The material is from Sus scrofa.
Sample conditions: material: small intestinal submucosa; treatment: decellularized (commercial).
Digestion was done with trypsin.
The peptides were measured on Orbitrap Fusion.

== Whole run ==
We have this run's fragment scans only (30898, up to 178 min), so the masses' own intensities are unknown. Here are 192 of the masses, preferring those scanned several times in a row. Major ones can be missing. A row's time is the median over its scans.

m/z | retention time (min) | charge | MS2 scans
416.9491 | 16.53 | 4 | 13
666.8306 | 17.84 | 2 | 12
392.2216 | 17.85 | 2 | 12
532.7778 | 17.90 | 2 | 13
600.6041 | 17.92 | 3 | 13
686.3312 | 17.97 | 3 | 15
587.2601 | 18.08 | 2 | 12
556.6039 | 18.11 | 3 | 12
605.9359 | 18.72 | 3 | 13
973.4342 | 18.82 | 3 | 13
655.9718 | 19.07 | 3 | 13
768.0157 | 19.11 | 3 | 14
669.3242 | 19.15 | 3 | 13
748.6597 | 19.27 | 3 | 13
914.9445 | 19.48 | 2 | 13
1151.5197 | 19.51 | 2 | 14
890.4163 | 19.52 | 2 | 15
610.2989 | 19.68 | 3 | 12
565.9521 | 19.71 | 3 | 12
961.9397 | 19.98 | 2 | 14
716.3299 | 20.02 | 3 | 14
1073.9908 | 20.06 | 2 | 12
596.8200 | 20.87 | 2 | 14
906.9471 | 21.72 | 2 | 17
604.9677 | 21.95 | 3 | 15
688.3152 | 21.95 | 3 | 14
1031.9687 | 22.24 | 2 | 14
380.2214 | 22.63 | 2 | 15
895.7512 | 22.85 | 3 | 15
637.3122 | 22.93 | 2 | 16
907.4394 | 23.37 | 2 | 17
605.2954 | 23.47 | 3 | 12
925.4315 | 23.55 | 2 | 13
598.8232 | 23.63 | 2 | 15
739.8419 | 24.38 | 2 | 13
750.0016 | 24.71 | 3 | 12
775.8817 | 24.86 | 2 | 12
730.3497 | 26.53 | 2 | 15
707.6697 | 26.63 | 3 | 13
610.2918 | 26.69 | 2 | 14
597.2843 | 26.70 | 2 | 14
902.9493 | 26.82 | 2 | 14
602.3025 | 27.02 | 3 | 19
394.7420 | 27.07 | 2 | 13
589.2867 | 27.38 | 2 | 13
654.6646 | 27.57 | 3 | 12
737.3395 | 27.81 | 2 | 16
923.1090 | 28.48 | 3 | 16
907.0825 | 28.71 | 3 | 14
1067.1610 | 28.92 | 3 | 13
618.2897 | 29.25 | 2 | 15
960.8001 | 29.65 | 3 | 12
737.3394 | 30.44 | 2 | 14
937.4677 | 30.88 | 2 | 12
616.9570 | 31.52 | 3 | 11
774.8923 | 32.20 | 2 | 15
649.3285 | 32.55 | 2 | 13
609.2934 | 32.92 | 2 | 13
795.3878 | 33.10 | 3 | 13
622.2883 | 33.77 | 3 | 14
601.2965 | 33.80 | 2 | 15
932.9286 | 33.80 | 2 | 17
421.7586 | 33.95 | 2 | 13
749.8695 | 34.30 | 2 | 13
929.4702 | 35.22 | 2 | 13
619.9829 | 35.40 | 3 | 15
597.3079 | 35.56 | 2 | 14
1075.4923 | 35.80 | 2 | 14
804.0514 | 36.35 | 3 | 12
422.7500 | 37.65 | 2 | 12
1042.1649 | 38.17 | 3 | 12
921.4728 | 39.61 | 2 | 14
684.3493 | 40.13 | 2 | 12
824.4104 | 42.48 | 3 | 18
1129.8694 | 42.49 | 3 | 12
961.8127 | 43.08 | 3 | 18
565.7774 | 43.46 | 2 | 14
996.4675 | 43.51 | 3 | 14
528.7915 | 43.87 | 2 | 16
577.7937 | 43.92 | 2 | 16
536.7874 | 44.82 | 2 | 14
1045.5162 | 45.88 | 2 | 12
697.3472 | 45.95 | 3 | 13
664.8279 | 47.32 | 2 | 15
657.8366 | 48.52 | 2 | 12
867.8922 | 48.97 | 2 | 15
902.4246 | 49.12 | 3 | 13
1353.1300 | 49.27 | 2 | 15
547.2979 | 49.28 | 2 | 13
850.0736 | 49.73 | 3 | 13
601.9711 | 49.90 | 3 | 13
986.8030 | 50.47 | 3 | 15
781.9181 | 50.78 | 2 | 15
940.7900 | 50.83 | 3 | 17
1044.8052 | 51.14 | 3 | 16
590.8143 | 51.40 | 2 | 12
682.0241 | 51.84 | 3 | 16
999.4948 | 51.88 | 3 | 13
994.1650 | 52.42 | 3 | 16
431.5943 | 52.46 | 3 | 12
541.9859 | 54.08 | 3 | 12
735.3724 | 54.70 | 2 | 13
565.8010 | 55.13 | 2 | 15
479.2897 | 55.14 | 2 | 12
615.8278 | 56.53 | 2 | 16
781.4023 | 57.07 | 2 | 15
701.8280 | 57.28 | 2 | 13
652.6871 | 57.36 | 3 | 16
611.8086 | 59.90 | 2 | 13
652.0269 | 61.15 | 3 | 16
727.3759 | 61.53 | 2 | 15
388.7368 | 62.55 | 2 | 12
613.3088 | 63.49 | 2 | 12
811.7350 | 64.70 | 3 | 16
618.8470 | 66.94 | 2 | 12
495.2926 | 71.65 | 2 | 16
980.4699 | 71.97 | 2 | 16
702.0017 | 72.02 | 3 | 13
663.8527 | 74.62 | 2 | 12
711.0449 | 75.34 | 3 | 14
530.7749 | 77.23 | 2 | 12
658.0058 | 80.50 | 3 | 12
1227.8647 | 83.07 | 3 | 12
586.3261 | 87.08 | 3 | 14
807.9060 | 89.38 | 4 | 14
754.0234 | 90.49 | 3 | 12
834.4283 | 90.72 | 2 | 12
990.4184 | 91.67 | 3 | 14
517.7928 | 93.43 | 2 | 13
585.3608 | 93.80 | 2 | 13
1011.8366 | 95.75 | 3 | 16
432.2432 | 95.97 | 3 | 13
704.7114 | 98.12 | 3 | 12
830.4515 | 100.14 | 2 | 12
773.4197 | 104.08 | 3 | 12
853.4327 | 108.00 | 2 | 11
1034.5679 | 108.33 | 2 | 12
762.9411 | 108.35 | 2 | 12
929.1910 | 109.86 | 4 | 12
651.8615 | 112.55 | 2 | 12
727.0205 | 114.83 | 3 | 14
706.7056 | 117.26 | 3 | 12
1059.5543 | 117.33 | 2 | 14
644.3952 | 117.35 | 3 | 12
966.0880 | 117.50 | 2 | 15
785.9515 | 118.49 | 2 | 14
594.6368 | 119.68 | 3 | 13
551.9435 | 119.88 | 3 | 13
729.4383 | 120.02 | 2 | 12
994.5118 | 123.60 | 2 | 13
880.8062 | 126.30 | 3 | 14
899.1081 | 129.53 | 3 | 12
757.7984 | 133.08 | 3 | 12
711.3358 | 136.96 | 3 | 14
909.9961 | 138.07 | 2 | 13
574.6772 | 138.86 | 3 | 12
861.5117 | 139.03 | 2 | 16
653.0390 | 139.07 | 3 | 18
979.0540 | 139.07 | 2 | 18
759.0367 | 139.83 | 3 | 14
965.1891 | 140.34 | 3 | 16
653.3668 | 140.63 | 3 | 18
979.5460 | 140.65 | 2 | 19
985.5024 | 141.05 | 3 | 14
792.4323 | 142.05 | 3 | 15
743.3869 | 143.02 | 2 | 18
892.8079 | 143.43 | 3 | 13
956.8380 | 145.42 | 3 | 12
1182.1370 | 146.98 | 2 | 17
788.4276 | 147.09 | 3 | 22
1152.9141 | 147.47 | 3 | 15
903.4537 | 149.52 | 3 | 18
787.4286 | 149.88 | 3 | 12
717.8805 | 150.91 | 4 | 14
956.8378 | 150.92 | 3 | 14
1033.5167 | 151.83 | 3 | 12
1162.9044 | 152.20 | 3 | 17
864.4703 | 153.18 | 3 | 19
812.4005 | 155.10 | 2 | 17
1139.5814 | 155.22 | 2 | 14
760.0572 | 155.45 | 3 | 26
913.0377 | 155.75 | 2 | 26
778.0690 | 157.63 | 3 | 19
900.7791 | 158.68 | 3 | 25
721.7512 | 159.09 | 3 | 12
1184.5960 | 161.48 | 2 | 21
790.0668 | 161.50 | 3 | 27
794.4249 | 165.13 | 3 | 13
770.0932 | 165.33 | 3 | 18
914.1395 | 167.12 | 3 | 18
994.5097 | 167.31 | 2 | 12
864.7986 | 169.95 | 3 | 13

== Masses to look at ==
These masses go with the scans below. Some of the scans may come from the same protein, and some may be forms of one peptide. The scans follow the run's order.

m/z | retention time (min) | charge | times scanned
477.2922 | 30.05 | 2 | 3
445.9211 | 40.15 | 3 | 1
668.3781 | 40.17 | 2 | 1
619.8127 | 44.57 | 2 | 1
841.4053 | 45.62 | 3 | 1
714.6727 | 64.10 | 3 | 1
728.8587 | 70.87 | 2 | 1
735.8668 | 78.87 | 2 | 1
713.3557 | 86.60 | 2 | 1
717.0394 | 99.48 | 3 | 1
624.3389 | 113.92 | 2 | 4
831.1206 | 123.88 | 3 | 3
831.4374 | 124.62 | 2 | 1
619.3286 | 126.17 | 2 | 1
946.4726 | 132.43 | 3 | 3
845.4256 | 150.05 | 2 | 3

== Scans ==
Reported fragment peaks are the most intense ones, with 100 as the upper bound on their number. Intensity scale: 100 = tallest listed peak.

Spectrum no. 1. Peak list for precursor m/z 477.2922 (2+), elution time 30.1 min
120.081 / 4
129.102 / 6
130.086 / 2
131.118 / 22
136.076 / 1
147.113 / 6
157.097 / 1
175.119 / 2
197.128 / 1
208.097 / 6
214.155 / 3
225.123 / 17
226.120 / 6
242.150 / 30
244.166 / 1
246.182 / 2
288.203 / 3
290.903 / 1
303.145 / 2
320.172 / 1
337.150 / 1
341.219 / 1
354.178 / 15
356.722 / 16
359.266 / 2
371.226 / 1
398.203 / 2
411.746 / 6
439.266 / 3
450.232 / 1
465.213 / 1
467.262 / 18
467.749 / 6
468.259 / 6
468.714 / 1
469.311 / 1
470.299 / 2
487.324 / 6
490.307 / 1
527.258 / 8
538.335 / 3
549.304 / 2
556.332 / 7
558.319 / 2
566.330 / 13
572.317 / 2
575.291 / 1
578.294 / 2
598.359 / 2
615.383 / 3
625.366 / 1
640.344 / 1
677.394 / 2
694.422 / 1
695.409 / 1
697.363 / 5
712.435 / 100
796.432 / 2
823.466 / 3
Fragment ions:
* 129.102 = y1-H2O+
* 130.086 = y1-NH3+
* 147.113 = y1+
* 214.155 = a2+
* 225.123 = b2-NH3+
* 226.120 = internal-QP
* 242.150 = b2+
* 244.166 = y4++
* 246.182 = y2+
* 341.219 = internal-QLV
* 354.178 = internal-QPQ
* 356.722 = y6++
* 359.266 = y3+
* 439.266 = a4+
* 450.232 = b4-NH3+
* 467.262 = b4+
* 469.311 = y4-H2O+
* 470.299 = y4-NH3+
* 487.324 = y4+
* 566.330 = internal-PQQLV
* 578.294 = b5-NH3+
* 598.359 = y5-NH3+
* 615.383 = y5+
* 695.409 = y6-NH3+
* 712.435 = y6+
* 823.466 = y7-NH3+
Hits: {"IQPQQLVK": 0.99}
Protein: Inter-alpha-trypsin inhibitor heavy chain H4 (ITIH4, P79263)

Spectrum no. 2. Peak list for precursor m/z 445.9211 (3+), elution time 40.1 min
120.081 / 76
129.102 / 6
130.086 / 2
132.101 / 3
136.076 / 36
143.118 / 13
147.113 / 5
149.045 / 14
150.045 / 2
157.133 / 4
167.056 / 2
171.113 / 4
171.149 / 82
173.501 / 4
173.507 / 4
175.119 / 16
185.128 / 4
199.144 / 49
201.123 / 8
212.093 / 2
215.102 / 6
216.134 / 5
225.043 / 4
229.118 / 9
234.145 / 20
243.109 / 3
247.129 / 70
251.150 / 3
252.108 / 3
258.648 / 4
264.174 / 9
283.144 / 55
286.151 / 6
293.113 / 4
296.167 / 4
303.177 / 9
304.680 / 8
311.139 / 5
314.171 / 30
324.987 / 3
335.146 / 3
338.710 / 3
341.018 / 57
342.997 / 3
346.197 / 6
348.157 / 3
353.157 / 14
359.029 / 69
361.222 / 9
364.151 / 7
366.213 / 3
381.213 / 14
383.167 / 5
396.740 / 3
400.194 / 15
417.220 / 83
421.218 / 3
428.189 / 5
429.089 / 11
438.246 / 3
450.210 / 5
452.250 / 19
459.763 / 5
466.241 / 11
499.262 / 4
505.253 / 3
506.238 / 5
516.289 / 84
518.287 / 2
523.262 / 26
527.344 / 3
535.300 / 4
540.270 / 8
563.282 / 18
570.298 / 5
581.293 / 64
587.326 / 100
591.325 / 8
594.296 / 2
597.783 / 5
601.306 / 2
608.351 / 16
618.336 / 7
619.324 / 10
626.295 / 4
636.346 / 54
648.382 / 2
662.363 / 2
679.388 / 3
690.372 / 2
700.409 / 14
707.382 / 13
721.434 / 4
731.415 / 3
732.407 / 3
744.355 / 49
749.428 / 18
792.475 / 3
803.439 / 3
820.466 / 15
Fragment ions:
* 175.119 = y1+
* 258.648 = y4++
* 286.151 = y2-NH3+
* 303.177 = y2+
* 335.146 = b3-H2O+
* 353.157 = b3+
* 366.213 = b7-H2O++
* 400.194 = y3-NH3+
* 417.220 = y3+
* 438.246 = a4+
* 466.241 = b4+
* 499.262 = y4-NH3+
* 505.253 = b5-H2O+
* 506.238 = b5-NH3+
* 516.289 = y4+
* 523.262 = b5+
* 570.298 = y5-NH3+
* 587.326 = y5+
* 608.351 = a6+
* 618.336 = b6-H2O+
* 619.324 = b6-NH3+
* 636.346 = b6+
* 700.409 = y6+
* 721.434 = a7+
* 731.415 = b7-H2O+
* 732.407 = b7-NH3+
* 749.428 = b7+
* 792.475 = a8+
* 803.439 = b8-NH3+
* 820.466 = b8+
Hits: {"TNHLGLLAVNQR": 0.99}
Protein: Lactoperoxidase (A0A8D0TYJ4)

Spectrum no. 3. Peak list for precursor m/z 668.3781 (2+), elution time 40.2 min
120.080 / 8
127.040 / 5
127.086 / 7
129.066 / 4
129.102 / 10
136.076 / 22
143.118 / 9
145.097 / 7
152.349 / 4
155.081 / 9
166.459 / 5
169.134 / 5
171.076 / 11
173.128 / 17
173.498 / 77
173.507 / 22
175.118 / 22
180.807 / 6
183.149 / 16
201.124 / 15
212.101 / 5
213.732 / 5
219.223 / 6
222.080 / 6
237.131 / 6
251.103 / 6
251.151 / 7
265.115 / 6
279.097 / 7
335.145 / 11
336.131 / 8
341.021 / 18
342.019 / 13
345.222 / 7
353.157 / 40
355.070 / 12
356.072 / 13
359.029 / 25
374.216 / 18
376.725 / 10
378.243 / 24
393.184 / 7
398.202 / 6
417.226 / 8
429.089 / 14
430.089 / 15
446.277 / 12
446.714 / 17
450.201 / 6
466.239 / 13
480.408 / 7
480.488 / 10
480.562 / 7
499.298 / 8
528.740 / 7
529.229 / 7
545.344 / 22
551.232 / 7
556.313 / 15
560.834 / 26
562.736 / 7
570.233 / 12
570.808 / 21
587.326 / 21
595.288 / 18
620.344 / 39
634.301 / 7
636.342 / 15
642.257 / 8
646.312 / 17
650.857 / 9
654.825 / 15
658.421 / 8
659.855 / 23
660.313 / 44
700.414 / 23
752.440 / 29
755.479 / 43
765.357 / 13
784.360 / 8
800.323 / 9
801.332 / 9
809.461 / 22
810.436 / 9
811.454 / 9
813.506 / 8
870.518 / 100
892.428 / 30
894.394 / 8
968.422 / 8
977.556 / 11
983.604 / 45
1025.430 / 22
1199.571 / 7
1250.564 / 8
The same neutral mass as scan 2, at another charge and at about the same time. Recurring here: that scan's b3+, b4+, b6+, y1+, y3+, y5+ and y6+.
Fragment ions:
* 175.118 = y1+
* 335.145 = b3-H2O+
* 336.131 = b3-NH3+
* 353.157 = b3+
* 417.226 = y3+
* 466.239 = b4+
* 560.834 = y10++
* 587.326 = y5+
* 636.342 = b6+
* 659.855 = precursor-NH3++
* 700.414 = y6+
* 813.506 = y7+
* 870.518 = y8+
* 983.604 = y9+
Hits: {"TNHLGLLAVNQR": 0.99}
Protein: Lactoperoxidase (A0A8D0TYJ4)

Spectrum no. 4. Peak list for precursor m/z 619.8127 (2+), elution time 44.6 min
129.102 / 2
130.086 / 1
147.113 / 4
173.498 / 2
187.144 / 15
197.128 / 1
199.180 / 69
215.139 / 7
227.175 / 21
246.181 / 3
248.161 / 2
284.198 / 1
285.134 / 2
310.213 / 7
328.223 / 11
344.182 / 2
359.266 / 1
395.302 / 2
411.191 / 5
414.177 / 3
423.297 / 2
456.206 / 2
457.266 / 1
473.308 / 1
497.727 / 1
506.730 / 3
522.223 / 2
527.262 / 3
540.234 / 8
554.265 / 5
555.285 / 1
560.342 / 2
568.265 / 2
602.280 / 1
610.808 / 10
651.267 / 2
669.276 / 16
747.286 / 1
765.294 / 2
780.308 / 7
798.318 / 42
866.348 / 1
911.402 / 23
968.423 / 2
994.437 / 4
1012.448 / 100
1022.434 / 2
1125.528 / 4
Fragment ions:
* 129.102 = y1-H2O+
* 130.086 = y1-NH3+
* 147.113 = y1+
* 187.144 = internal-IT-CO
* 197.128 = internal-IT-H2O
* 199.180 = a2+
* 215.139 = internal-IT
* 227.175 = b2+
* 248.161 = y2+
* 310.213 = b3-H2O+
* 328.223 = b3+
* 344.182 = internal-TLE
* 411.191 = y3+
* 423.297 = b4-H2O+
* 456.206 = y7++
* 457.266 = internal-ITLE
* 497.727 = y8-H2O++
* 506.730 = y8++
* 522.223 = y4-H2O+
* 540.234 = y4+
* 554.265 = y9-H2O++
* 610.808 = precursor-H2O++
* 651.267 = y5-H2O+
* 669.276 = y5+
* 780.308 = y6-H2O+
* 798.318 = y6+
* 911.402 = y7+
* 994.437 = y8-H2O+
* 1012.448 = y8+
* 1125.528 = y9+
Hits: {"LITLEEEM(diox)TK": 0.90}
Protein: Protein disulfide-isomerase (P4HB, A0A8D1DZH8)

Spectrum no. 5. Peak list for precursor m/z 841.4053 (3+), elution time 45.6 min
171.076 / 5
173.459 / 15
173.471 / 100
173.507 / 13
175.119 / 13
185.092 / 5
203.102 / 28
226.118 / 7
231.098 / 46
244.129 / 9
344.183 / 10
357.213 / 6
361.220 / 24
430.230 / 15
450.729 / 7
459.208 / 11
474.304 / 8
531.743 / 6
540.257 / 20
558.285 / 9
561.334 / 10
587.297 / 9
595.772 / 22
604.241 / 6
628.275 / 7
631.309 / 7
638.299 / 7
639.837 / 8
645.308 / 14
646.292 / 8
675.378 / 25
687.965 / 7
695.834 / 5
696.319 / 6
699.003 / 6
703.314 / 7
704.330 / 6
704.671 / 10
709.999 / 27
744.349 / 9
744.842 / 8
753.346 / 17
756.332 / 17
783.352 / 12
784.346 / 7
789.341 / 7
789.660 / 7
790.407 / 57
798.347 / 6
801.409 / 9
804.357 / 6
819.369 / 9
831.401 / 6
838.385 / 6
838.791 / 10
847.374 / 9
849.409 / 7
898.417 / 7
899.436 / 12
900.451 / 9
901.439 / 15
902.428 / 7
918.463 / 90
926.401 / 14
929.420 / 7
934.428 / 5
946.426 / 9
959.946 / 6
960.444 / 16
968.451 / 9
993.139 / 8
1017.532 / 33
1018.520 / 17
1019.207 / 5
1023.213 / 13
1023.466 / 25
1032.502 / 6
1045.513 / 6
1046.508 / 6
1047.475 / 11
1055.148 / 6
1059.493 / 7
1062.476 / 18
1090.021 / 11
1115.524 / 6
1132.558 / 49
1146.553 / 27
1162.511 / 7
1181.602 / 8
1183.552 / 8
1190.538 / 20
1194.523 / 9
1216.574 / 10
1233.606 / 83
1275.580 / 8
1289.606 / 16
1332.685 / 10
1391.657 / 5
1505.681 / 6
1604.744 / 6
Fragment ions:
* 175.119 = y1+
* 185.092 = internal-PS
* 203.102 = a2+
* 231.098 = b2+
* 244.129 = internal-DK
* 344.183 = b3+
* 357.213 = internal-IDK
* 361.220 = y3+
* 450.729 = y8-H2O++
* 459.208 = b4+
* 474.304 = y4+
* 531.743 = b9++
* 561.334 = y5+
* 587.297 = b5+
* 595.772 = b10++
* 604.241 = internal-PSQM(diox)Q
* 645.308 = b11++
* 675.378 = y6+
* 695.834 = b12++
* 753.346 = b13++
* 790.407 = y7+
* 899.436 = b8+
* 900.451 = y8-H2O+
* 901.439 = y8-NH3+
* 918.463 = y8+
* 959.946 = y17-NH3++
* 968.451 = y17++
* 1017.532 = y9+
* 1032.502 = y18++
* 1062.476 = b9+
* 1090.021 = y19++
* 1115.524 = y10-NH3+
* 1132.558 = y10+
* 1146.553 = y20++
* 1190.538 = b10+
* 1216.574 = y11-NH3+
* 1233.606 = y11+
* 1289.606 = b11+
* 1332.685 = y12+
* 1505.681 = b13+
* 1604.744 = b14+
Hits: {"TEIDKPSQM(diox)QVTDVQDNSISVR": 0.90}
Protein: Fibronectin (A0A8D1YVG8)

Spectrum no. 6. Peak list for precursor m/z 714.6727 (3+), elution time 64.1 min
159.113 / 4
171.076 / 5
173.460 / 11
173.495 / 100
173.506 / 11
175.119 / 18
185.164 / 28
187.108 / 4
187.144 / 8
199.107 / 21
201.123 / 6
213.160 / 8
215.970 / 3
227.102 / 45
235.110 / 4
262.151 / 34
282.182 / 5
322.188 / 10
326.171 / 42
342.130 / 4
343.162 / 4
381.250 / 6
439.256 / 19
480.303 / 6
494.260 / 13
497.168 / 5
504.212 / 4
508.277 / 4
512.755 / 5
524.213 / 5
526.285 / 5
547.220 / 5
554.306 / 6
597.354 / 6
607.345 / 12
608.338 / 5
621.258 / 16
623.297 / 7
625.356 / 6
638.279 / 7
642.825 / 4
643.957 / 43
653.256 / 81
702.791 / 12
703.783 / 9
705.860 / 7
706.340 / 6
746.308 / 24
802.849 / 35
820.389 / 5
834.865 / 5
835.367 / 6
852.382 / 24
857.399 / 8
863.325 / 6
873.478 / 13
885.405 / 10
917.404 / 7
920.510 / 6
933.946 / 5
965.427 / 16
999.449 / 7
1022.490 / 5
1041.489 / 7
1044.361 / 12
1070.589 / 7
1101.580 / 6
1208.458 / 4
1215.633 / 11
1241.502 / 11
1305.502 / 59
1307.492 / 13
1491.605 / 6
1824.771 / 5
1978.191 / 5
Fragment ions:
* 175.119 = y1+
* 185.164 = a2+
* 213.160 = b2+
* 262.151 = y2+
* 326.171 = internal-PEV
* 342.130 = internal-PDE
* 439.256 = b4+
* 524.213 = y4+
* 526.285 = internal-PEVLS
* 547.220 = y9++
* 621.258 = y11-CH4SO++
* 625.356 = internal-PEVLSV
* 643.957 = y17+++
* 653.256 = y11++
* 702.791 = y12++
* 746.308 = y13++
* 802.849 = y14++
* 852.382 = y15++
* 863.325 = y7+
* 965.427 = y17++
* 1208.458 = y10+
* 1241.502 = y11-CH4SO+
* 1305.502 = y11+
* 1491.605 = y13+
Hits: {"VLPEVLSVPDETSHDM(ox)DSR": 0.99}
Protein: Inter-alpha-trypsin inhibitor heavy chain H4 (ITIH4, P79263)

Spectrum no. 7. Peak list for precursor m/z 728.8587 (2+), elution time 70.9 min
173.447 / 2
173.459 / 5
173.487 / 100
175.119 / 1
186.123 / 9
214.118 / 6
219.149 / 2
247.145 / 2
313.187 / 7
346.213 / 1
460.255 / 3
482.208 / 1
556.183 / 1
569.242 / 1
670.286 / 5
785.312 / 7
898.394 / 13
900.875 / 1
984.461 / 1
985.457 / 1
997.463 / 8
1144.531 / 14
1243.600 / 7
Fragment ions:
* 175.119 = y1+
* 186.123 = a2+
* 214.118 = b2+
* 219.149 = internal-VF-CO
* 247.145 = internal-VF
* 313.187 = b3+
* 346.213 = internal-VVF
* 460.255 = b4+
* 482.208 = y4+
* 569.242 = y5+
* 670.286 = y6+
* 785.312 = y7+
* 898.394 = y8+
* 997.463 = y9+
* 1144.531 = y10+
* 1243.600 = y11+
Hits: {"NVVFVIDTSGSM(diox)R": 0.85, "something else": 0.15}
Protein: a variant or close relative of Inter-alpha-trypsin inhibitor heavy chain H4 (ITIH4, P79263)

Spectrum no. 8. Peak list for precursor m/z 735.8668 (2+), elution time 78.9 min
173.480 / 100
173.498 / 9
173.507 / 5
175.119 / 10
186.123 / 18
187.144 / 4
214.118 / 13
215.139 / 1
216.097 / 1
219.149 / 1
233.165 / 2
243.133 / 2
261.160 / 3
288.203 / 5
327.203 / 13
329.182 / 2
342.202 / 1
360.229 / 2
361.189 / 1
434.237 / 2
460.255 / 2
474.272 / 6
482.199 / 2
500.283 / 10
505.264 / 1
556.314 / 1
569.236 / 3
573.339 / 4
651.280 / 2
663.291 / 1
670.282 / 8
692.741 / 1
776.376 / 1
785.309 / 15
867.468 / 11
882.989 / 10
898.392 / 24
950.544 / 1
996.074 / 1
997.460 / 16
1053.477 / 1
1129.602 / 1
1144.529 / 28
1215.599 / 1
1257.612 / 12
Fragment ions:
* 175.119 = y1+
* 186.123 = a2+
* 214.118 = b2+
* 233.165 = internal-IF-CO
* 261.160 = internal-IF
* 327.203 = b3+
* 360.229 = internal-VIF
* 474.272 = b4+
* 482.199 = y4+
* 556.314 = b5-NH3+
* 569.236 = y5+
* 573.339 = b5+
* 670.282 = y6+
* 785.309 = y7+
* 898.392 = y8+
* 997.460 = y9+
* 1144.529 = y10+
* 1257.612 = y11+
Hits: {"NVIFVIDTSGSM(diox)R": 0.85, "something else": 0.15}
Protein: Inter-alpha-trypsin inhibitor heavy chain H4 (ITIH4, P79263)

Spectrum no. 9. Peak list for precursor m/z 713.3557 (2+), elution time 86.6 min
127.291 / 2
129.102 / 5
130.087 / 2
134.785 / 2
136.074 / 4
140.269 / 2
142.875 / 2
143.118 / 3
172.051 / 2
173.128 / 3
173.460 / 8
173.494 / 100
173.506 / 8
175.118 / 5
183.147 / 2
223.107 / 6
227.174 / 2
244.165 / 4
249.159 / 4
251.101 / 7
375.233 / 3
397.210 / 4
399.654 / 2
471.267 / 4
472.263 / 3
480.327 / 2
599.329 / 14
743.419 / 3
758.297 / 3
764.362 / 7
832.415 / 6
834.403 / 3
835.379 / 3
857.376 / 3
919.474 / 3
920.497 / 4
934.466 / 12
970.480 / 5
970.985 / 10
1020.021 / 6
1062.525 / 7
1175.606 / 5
Fragment ions:
* 136.074 = imm Y
* 175.118 = y1+
* 223.107 = a2+
* 251.101 = b2+
* 375.233 = y3+
* 764.362 = y6+
* 934.466 = y8+
* 1062.525 = y9+
* 1175.606 = y10+
Hits: {"SYLQGLC(cm)VESLR": 0.99}
Protein: a variant or close relative of MHC class I antigen (PC1, O19242)

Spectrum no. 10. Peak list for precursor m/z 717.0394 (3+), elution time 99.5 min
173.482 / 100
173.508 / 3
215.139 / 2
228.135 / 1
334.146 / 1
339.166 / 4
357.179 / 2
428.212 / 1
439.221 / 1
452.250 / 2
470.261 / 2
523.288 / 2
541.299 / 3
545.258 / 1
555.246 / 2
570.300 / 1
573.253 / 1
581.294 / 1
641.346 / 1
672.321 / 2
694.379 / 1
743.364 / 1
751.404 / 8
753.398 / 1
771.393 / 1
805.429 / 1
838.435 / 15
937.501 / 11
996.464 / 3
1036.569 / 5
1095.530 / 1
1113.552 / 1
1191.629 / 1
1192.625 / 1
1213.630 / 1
Fragment ions:
* 215.139 = a2+
* 334.146 = internal-GLM(diox)
* 339.166 = b3-H2O+
* 357.179 = b3+
* 452.250 = b4-H2O+
* 470.261 = b4+
* 523.288 = b5-H2O+
* 541.299 = b5+
* 573.253 = internal-PDSSSV
* 581.294 = y5+
* 694.379 = y6+
* 751.404 = y7+
* 838.435 = y8+
* 937.501 = y9+
* 996.464 = b10-H2O+
* 1036.569 = y10+
* 1095.530 = b11-H2O+
* 1113.552 = b11+
Hits: {"EINLAPDSSSVVVSGLM(diox)VATK": 0.40, "something else": 0.60}
Protein: Fibronectin (A0A8D1YVG8), if the peptide is right

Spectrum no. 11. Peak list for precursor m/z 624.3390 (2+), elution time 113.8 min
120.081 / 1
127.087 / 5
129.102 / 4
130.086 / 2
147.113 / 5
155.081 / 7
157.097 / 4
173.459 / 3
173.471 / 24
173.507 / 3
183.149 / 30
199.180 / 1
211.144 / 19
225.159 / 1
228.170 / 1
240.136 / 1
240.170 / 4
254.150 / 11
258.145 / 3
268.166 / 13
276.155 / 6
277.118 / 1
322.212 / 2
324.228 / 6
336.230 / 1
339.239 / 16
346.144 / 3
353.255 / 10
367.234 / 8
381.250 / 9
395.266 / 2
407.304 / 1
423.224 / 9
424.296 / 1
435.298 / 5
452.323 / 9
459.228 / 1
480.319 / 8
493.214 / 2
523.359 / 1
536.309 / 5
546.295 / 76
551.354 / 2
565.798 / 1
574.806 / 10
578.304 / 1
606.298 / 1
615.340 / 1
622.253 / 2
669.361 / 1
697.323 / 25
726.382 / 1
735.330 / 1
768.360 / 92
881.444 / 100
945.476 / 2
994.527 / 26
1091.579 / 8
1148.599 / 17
Fragment ions:
* 120.081 = imm F
* 127.087 = internal-GP-CO
* 129.102 = a2+
* 130.086 = y1-NH3+
* 147.113 = y1+
* 155.081 = internal-GP
* 157.097 = b2+
* 183.149 = internal-PL-CO
* 211.144 = internal-PL
* 254.150 = b3+
* 258.145 = y2-H2O+
* 268.166 = internal-GPL
* 276.155 = y2+
* 277.118 = internal-FE
* 324.228 = internal-PLL
* 339.239 = a4+
* 346.144 = internal-LAC(cm)
* 367.234 = b4+
* 381.250 = internal-GPLL
* 395.266 = internal-PLLA
* 423.224 = y3+
* 452.323 = a5+
* 459.228 = internal-LLAC(cm)
* 480.319 = b5+
* 493.214 = internal-AC(cm)LF
* 523.359 = a6+
* 536.309 = y4+
* 546.295 = y9++
* 551.354 = b6+
* 565.798 = y10-H2O++
* 574.806 = y10++
* 615.340 = precursor-H2O++
* 669.361 = internal-PLLAC(cm)L
* 697.323 = y5+
* 768.360 = y6+
* 881.444 = y7+
* 994.527 = y8+
* 1091.579 = y9+
* 1148.599 = y10+
Hits: {"VGPLLAC(cm)LFEK": 0.99}
Protein: Lactoperoxidase (A0A8D0TYJ4)

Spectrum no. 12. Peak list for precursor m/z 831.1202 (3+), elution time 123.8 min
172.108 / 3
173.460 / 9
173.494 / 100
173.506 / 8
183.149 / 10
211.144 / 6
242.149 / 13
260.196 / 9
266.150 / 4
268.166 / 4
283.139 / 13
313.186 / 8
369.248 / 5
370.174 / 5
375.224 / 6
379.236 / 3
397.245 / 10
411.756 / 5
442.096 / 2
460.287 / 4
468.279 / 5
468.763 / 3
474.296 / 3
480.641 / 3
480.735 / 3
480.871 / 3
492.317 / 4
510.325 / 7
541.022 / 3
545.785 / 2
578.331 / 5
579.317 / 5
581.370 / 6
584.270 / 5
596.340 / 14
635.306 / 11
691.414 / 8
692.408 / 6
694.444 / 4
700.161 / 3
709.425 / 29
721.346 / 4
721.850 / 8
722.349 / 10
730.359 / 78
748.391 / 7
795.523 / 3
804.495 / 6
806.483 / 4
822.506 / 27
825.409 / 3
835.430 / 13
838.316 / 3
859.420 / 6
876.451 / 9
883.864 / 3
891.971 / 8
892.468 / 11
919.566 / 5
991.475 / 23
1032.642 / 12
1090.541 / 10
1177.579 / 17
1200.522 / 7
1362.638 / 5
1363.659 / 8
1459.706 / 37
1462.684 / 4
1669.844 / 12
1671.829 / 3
Fragment ions:
* 183.149 = internal-LP-CO
* 211.144 = internal-LP
* 242.149 = b2+
* 260.196 = y2+
* 268.166 = internal-LPG
* 283.139 = internal-PGQ
* 313.186 = b3+
* 370.174 = internal-PGQS
* 375.224 = y3+
* 397.245 = internal-PSVI
* 474.296 = y4+
* 510.325 = internal-PSVIL
* 578.331 = b6-H2O+
* 579.317 = b6-NH3+
* 584.270 = internal-PGQSVD
* 596.340 = b6+
* 635.306 = y5+
* 691.414 = b7-H2O+
* 709.425 = b7+
* 721.346 = y13-H2O++
* 721.850 = y13-NH3++
* 722.349 = y13-NH3++ isotope
* 730.359 = y13++
* 748.391 = y6+
* 804.495 = b8-H2O+
* 822.506 = b8+
* 835.430 = y15++
* 859.420 = y7-NH3+
* 876.451 = y7+
* 891.971 = y16++
* 892.468 = y16++ isotope
* 919.566 = b9+
* 991.475 = y8+
* 1032.642 = b10+
* 1090.541 = y9+
* 1177.579 = y10+
* 1459.706 = y13+
* 1669.844 = y15+
Hits: {"IQAPSVILPLPGQSVDQLC(cm)VDLK": 0.99}
Protein: Inter-alpha-trypsin inhibitor heavy chain H4 (ITIH4, P79263)

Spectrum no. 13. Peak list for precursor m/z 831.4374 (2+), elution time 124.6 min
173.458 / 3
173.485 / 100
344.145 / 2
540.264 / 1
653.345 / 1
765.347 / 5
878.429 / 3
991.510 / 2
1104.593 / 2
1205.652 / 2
Fragment ions:
* 344.145 = b3+
* 540.264 = b5-H2O+
* 653.345 = b6-H2O+
* 765.347 = y7+
* 878.429 = y8+
* 991.510 = y9+
* 1104.593 = y10+
* 1205.652 = y11+
Hits: {"EDVLTLLLP(ox)VM(ox)GDSK": 0.35, "something else": 0.65}
Protein: 26S proteasome non-ATPase regulatory subunit 2 (PSMD2, A0A8D1ARU6), if the peptide is right

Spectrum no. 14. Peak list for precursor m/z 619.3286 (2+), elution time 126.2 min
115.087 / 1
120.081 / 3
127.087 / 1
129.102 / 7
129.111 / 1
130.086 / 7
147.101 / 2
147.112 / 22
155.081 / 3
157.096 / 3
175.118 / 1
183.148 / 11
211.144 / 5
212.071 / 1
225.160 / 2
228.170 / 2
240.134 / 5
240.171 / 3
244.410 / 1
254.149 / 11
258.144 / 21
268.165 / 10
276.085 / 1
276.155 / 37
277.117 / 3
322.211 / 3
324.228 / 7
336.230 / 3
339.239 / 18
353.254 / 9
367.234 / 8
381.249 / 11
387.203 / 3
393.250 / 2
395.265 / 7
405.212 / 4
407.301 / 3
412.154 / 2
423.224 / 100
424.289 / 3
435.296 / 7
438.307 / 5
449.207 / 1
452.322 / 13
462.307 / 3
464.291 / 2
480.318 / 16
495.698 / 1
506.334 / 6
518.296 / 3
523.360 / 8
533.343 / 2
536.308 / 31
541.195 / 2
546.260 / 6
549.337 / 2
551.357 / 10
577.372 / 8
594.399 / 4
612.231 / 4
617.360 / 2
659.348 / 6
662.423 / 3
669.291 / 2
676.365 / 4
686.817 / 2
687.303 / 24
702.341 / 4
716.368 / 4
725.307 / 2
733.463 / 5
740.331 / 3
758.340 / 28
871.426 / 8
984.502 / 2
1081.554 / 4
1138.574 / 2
Against scan 11, this peptide measures about 10.02 Da lighter. Recurring here: scan 11's b3+, b4+, b5+, b6+, y1+, y2+, y3+ and y4+. Moved by the same mass: that scan's y5+ to 687.303, y6+ to 758.340, y7+ to 871.426, y8+ to 984.502, y9+ to 1081.554.
Fragment ions:
* 120.081 = imm F
* 127.087 = internal-GP-CO
* 129.102 = a2+
* 130.086 = y1-NH3+
* 147.112 = y1+
* 155.081 = internal-GP
* 157.096 = b2+
* 183.148 = internal-PL-CO
* 211.144 = internal-PL
* 254.149 = b3+
* 258.144 = y2-H2O+
* 268.165 = internal-GPL
* 276.155 = y2+
* 277.117 = internal-FE
* 324.228 = internal-PLL
* 339.239 = a4+
* 367.234 = b4+
* 381.249 = internal-GPLL
* 395.265 = internal-PLLA
* 405.212 = y3-H2O+
* 412.154 = internal-C(triox)LF
* 423.224 = y3+
* 449.207 = internal-LLAC(triox)
* 452.322 = a5+
* 462.307 = b5-H2O+
* 480.318 = b5+
* 518.296 = y4-H2O+
* 523.360 = a6+
* 533.343 = b6-H2O+
* 536.308 = y4+
* 541.195 = internal-C(triox)LFE
* 546.260 = internal-PLLAC(triox)
* 551.357 = b6+
* 669.291 = y5-H2O+
* 687.303 = y5+
* 702.341 = b7+
* 740.331 = y6-H2O+
* 758.340 = y6+
* 871.426 = y7+
* 984.502 = y8+
* 1081.554 = y9+
* 1138.574 = y10+
Hits: {"VGPLLAC(triox)LFEK": 0.90}
Protein: Lactoperoxidase (A0A8D0TYJ4)

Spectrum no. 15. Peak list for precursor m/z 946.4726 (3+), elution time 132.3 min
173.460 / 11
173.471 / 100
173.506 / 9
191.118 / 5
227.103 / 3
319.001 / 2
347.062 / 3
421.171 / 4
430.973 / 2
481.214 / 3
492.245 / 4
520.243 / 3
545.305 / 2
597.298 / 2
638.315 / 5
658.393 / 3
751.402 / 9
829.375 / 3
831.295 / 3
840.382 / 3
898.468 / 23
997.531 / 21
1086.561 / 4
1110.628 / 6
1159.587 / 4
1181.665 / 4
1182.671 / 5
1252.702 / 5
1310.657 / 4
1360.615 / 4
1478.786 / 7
Fragment ions:
* 191.118 = a2+
* 421.171 = b4+
* 492.245 = a5+
* 520.243 = b5+
* 638.315 = y5+
* 751.402 = y6+
* 898.468 = y7+
* 997.531 = y8+
* 1110.628 = y9+
* 1159.587 = y20++
* 1181.665 = y10+
* 1252.702 = y11+
* 1478.786 = y13+
Hits: {"FASDVFSTNFKDPEAAIVFINDYVK": 0.90}
Protein: Serpin A3-8 (LOC396685, A0A4X1SFV1)

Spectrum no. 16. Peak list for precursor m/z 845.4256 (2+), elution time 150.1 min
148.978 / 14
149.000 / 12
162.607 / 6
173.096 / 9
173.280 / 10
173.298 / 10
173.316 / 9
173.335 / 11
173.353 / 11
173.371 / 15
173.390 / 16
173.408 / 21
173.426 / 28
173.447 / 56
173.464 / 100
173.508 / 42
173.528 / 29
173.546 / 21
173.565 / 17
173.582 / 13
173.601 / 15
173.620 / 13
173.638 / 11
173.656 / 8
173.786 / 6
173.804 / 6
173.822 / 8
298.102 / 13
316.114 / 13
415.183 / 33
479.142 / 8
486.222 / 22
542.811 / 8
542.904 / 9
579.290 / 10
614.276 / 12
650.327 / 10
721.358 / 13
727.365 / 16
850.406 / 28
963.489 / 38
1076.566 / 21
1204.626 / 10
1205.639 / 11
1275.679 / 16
Fragment ions:
* 298.102 = b3-H2O+
* 316.114 = b3+
* 415.183 = b4+
* 486.222 = b5+
* 579.290 = y5+
* 614.276 = b6+
* 650.327 = y6+
* 721.358 = y7+
* 727.365 = b7+
* 850.406 = y8+
* 963.489 = y9+
* 1076.566 = y10+
* 1204.626 = y11+
* 1205.639 = y11+ isotope
* 1275.679 = y12+
Hits: {"(ac)-GSEVAQLLEAADFAAR": 0.99}
Protein: Guanosine-3',5'-bis(diphosphate) 3'-pyrophosphohydrolase MESH1 (A0A8D0PWB0)

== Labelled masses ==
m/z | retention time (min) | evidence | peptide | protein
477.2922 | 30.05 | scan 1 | IQPQQLVK | ITIH4
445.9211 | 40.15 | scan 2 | TNHLGLLAVNQR | Lactoperoxidase (A0A8D0TYJ4)
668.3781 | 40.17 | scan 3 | TNHLGLLAVNQR | Lactoperoxidase (A0A8D0TYJ4)
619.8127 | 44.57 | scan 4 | LITLEEEM(diox)TK | P4HB
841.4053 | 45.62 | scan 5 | TEIDKPSQM(diox)QVTDVQDNSISVR | Fibronectin (A0A8D1YVG8)
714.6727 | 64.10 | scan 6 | VLPEVLSVPDETSHDM(ox)DSR | ITIH4
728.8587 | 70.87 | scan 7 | NVVFVIDTSGSM(diox)R | a variant or close relative of ITIH4
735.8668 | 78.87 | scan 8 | NVIFVIDTSGSM(diox)R | ITIH4
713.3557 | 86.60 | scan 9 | SYLQGLC(cm)VESLR | a variant or close relative of PC1
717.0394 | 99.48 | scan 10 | EINLAPDSSSVVVSGLM(diox)VATK (only a guess) | Fibronectin (A0A8D1YVG8), if the peptide is right
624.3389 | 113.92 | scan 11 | VGPLLAC(cm)LFEK | Lactoperoxidase (A0A8D0TYJ4)
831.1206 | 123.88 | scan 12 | IQAPSVILPLPGQSVDQLC(cm)VDLK | ITIH4
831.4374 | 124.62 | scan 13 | EDVLTLLLP(ox)VM(ox)GDSK (only a guess) | PSMD2, if the peptide is right
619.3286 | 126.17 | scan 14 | VGPLLAC(triox)LFEK | Lactoperoxidase (A0A8D0TYJ4)
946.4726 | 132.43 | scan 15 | FASDVFSTNFKDPEAAIVFINDYVK | Serpin A3-8 (A0A4X1SFV1)
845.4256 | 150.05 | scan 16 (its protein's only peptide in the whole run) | (ac)-GSEVAQLLEAADFAAR | Guanosine-3',5'-bis(diphosphate) 3'-pyrophosphohydrolase MESH1 (A0A8D0PWB0) (rests on one peptide)

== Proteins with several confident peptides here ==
- Scans 1, 6, 7, 8 and 12: 5 peptides of Inter-alpha-trypsin inhibitor heavy chain H4 (ITIH4, P79263) or of its close relatives.
- Scans 2, 3, 11 and 14: 2 peptides of Lactoperoxidase (A0A8D0TYJ4). These scans cover residues 322-333 and 622-632 of its 708 residues.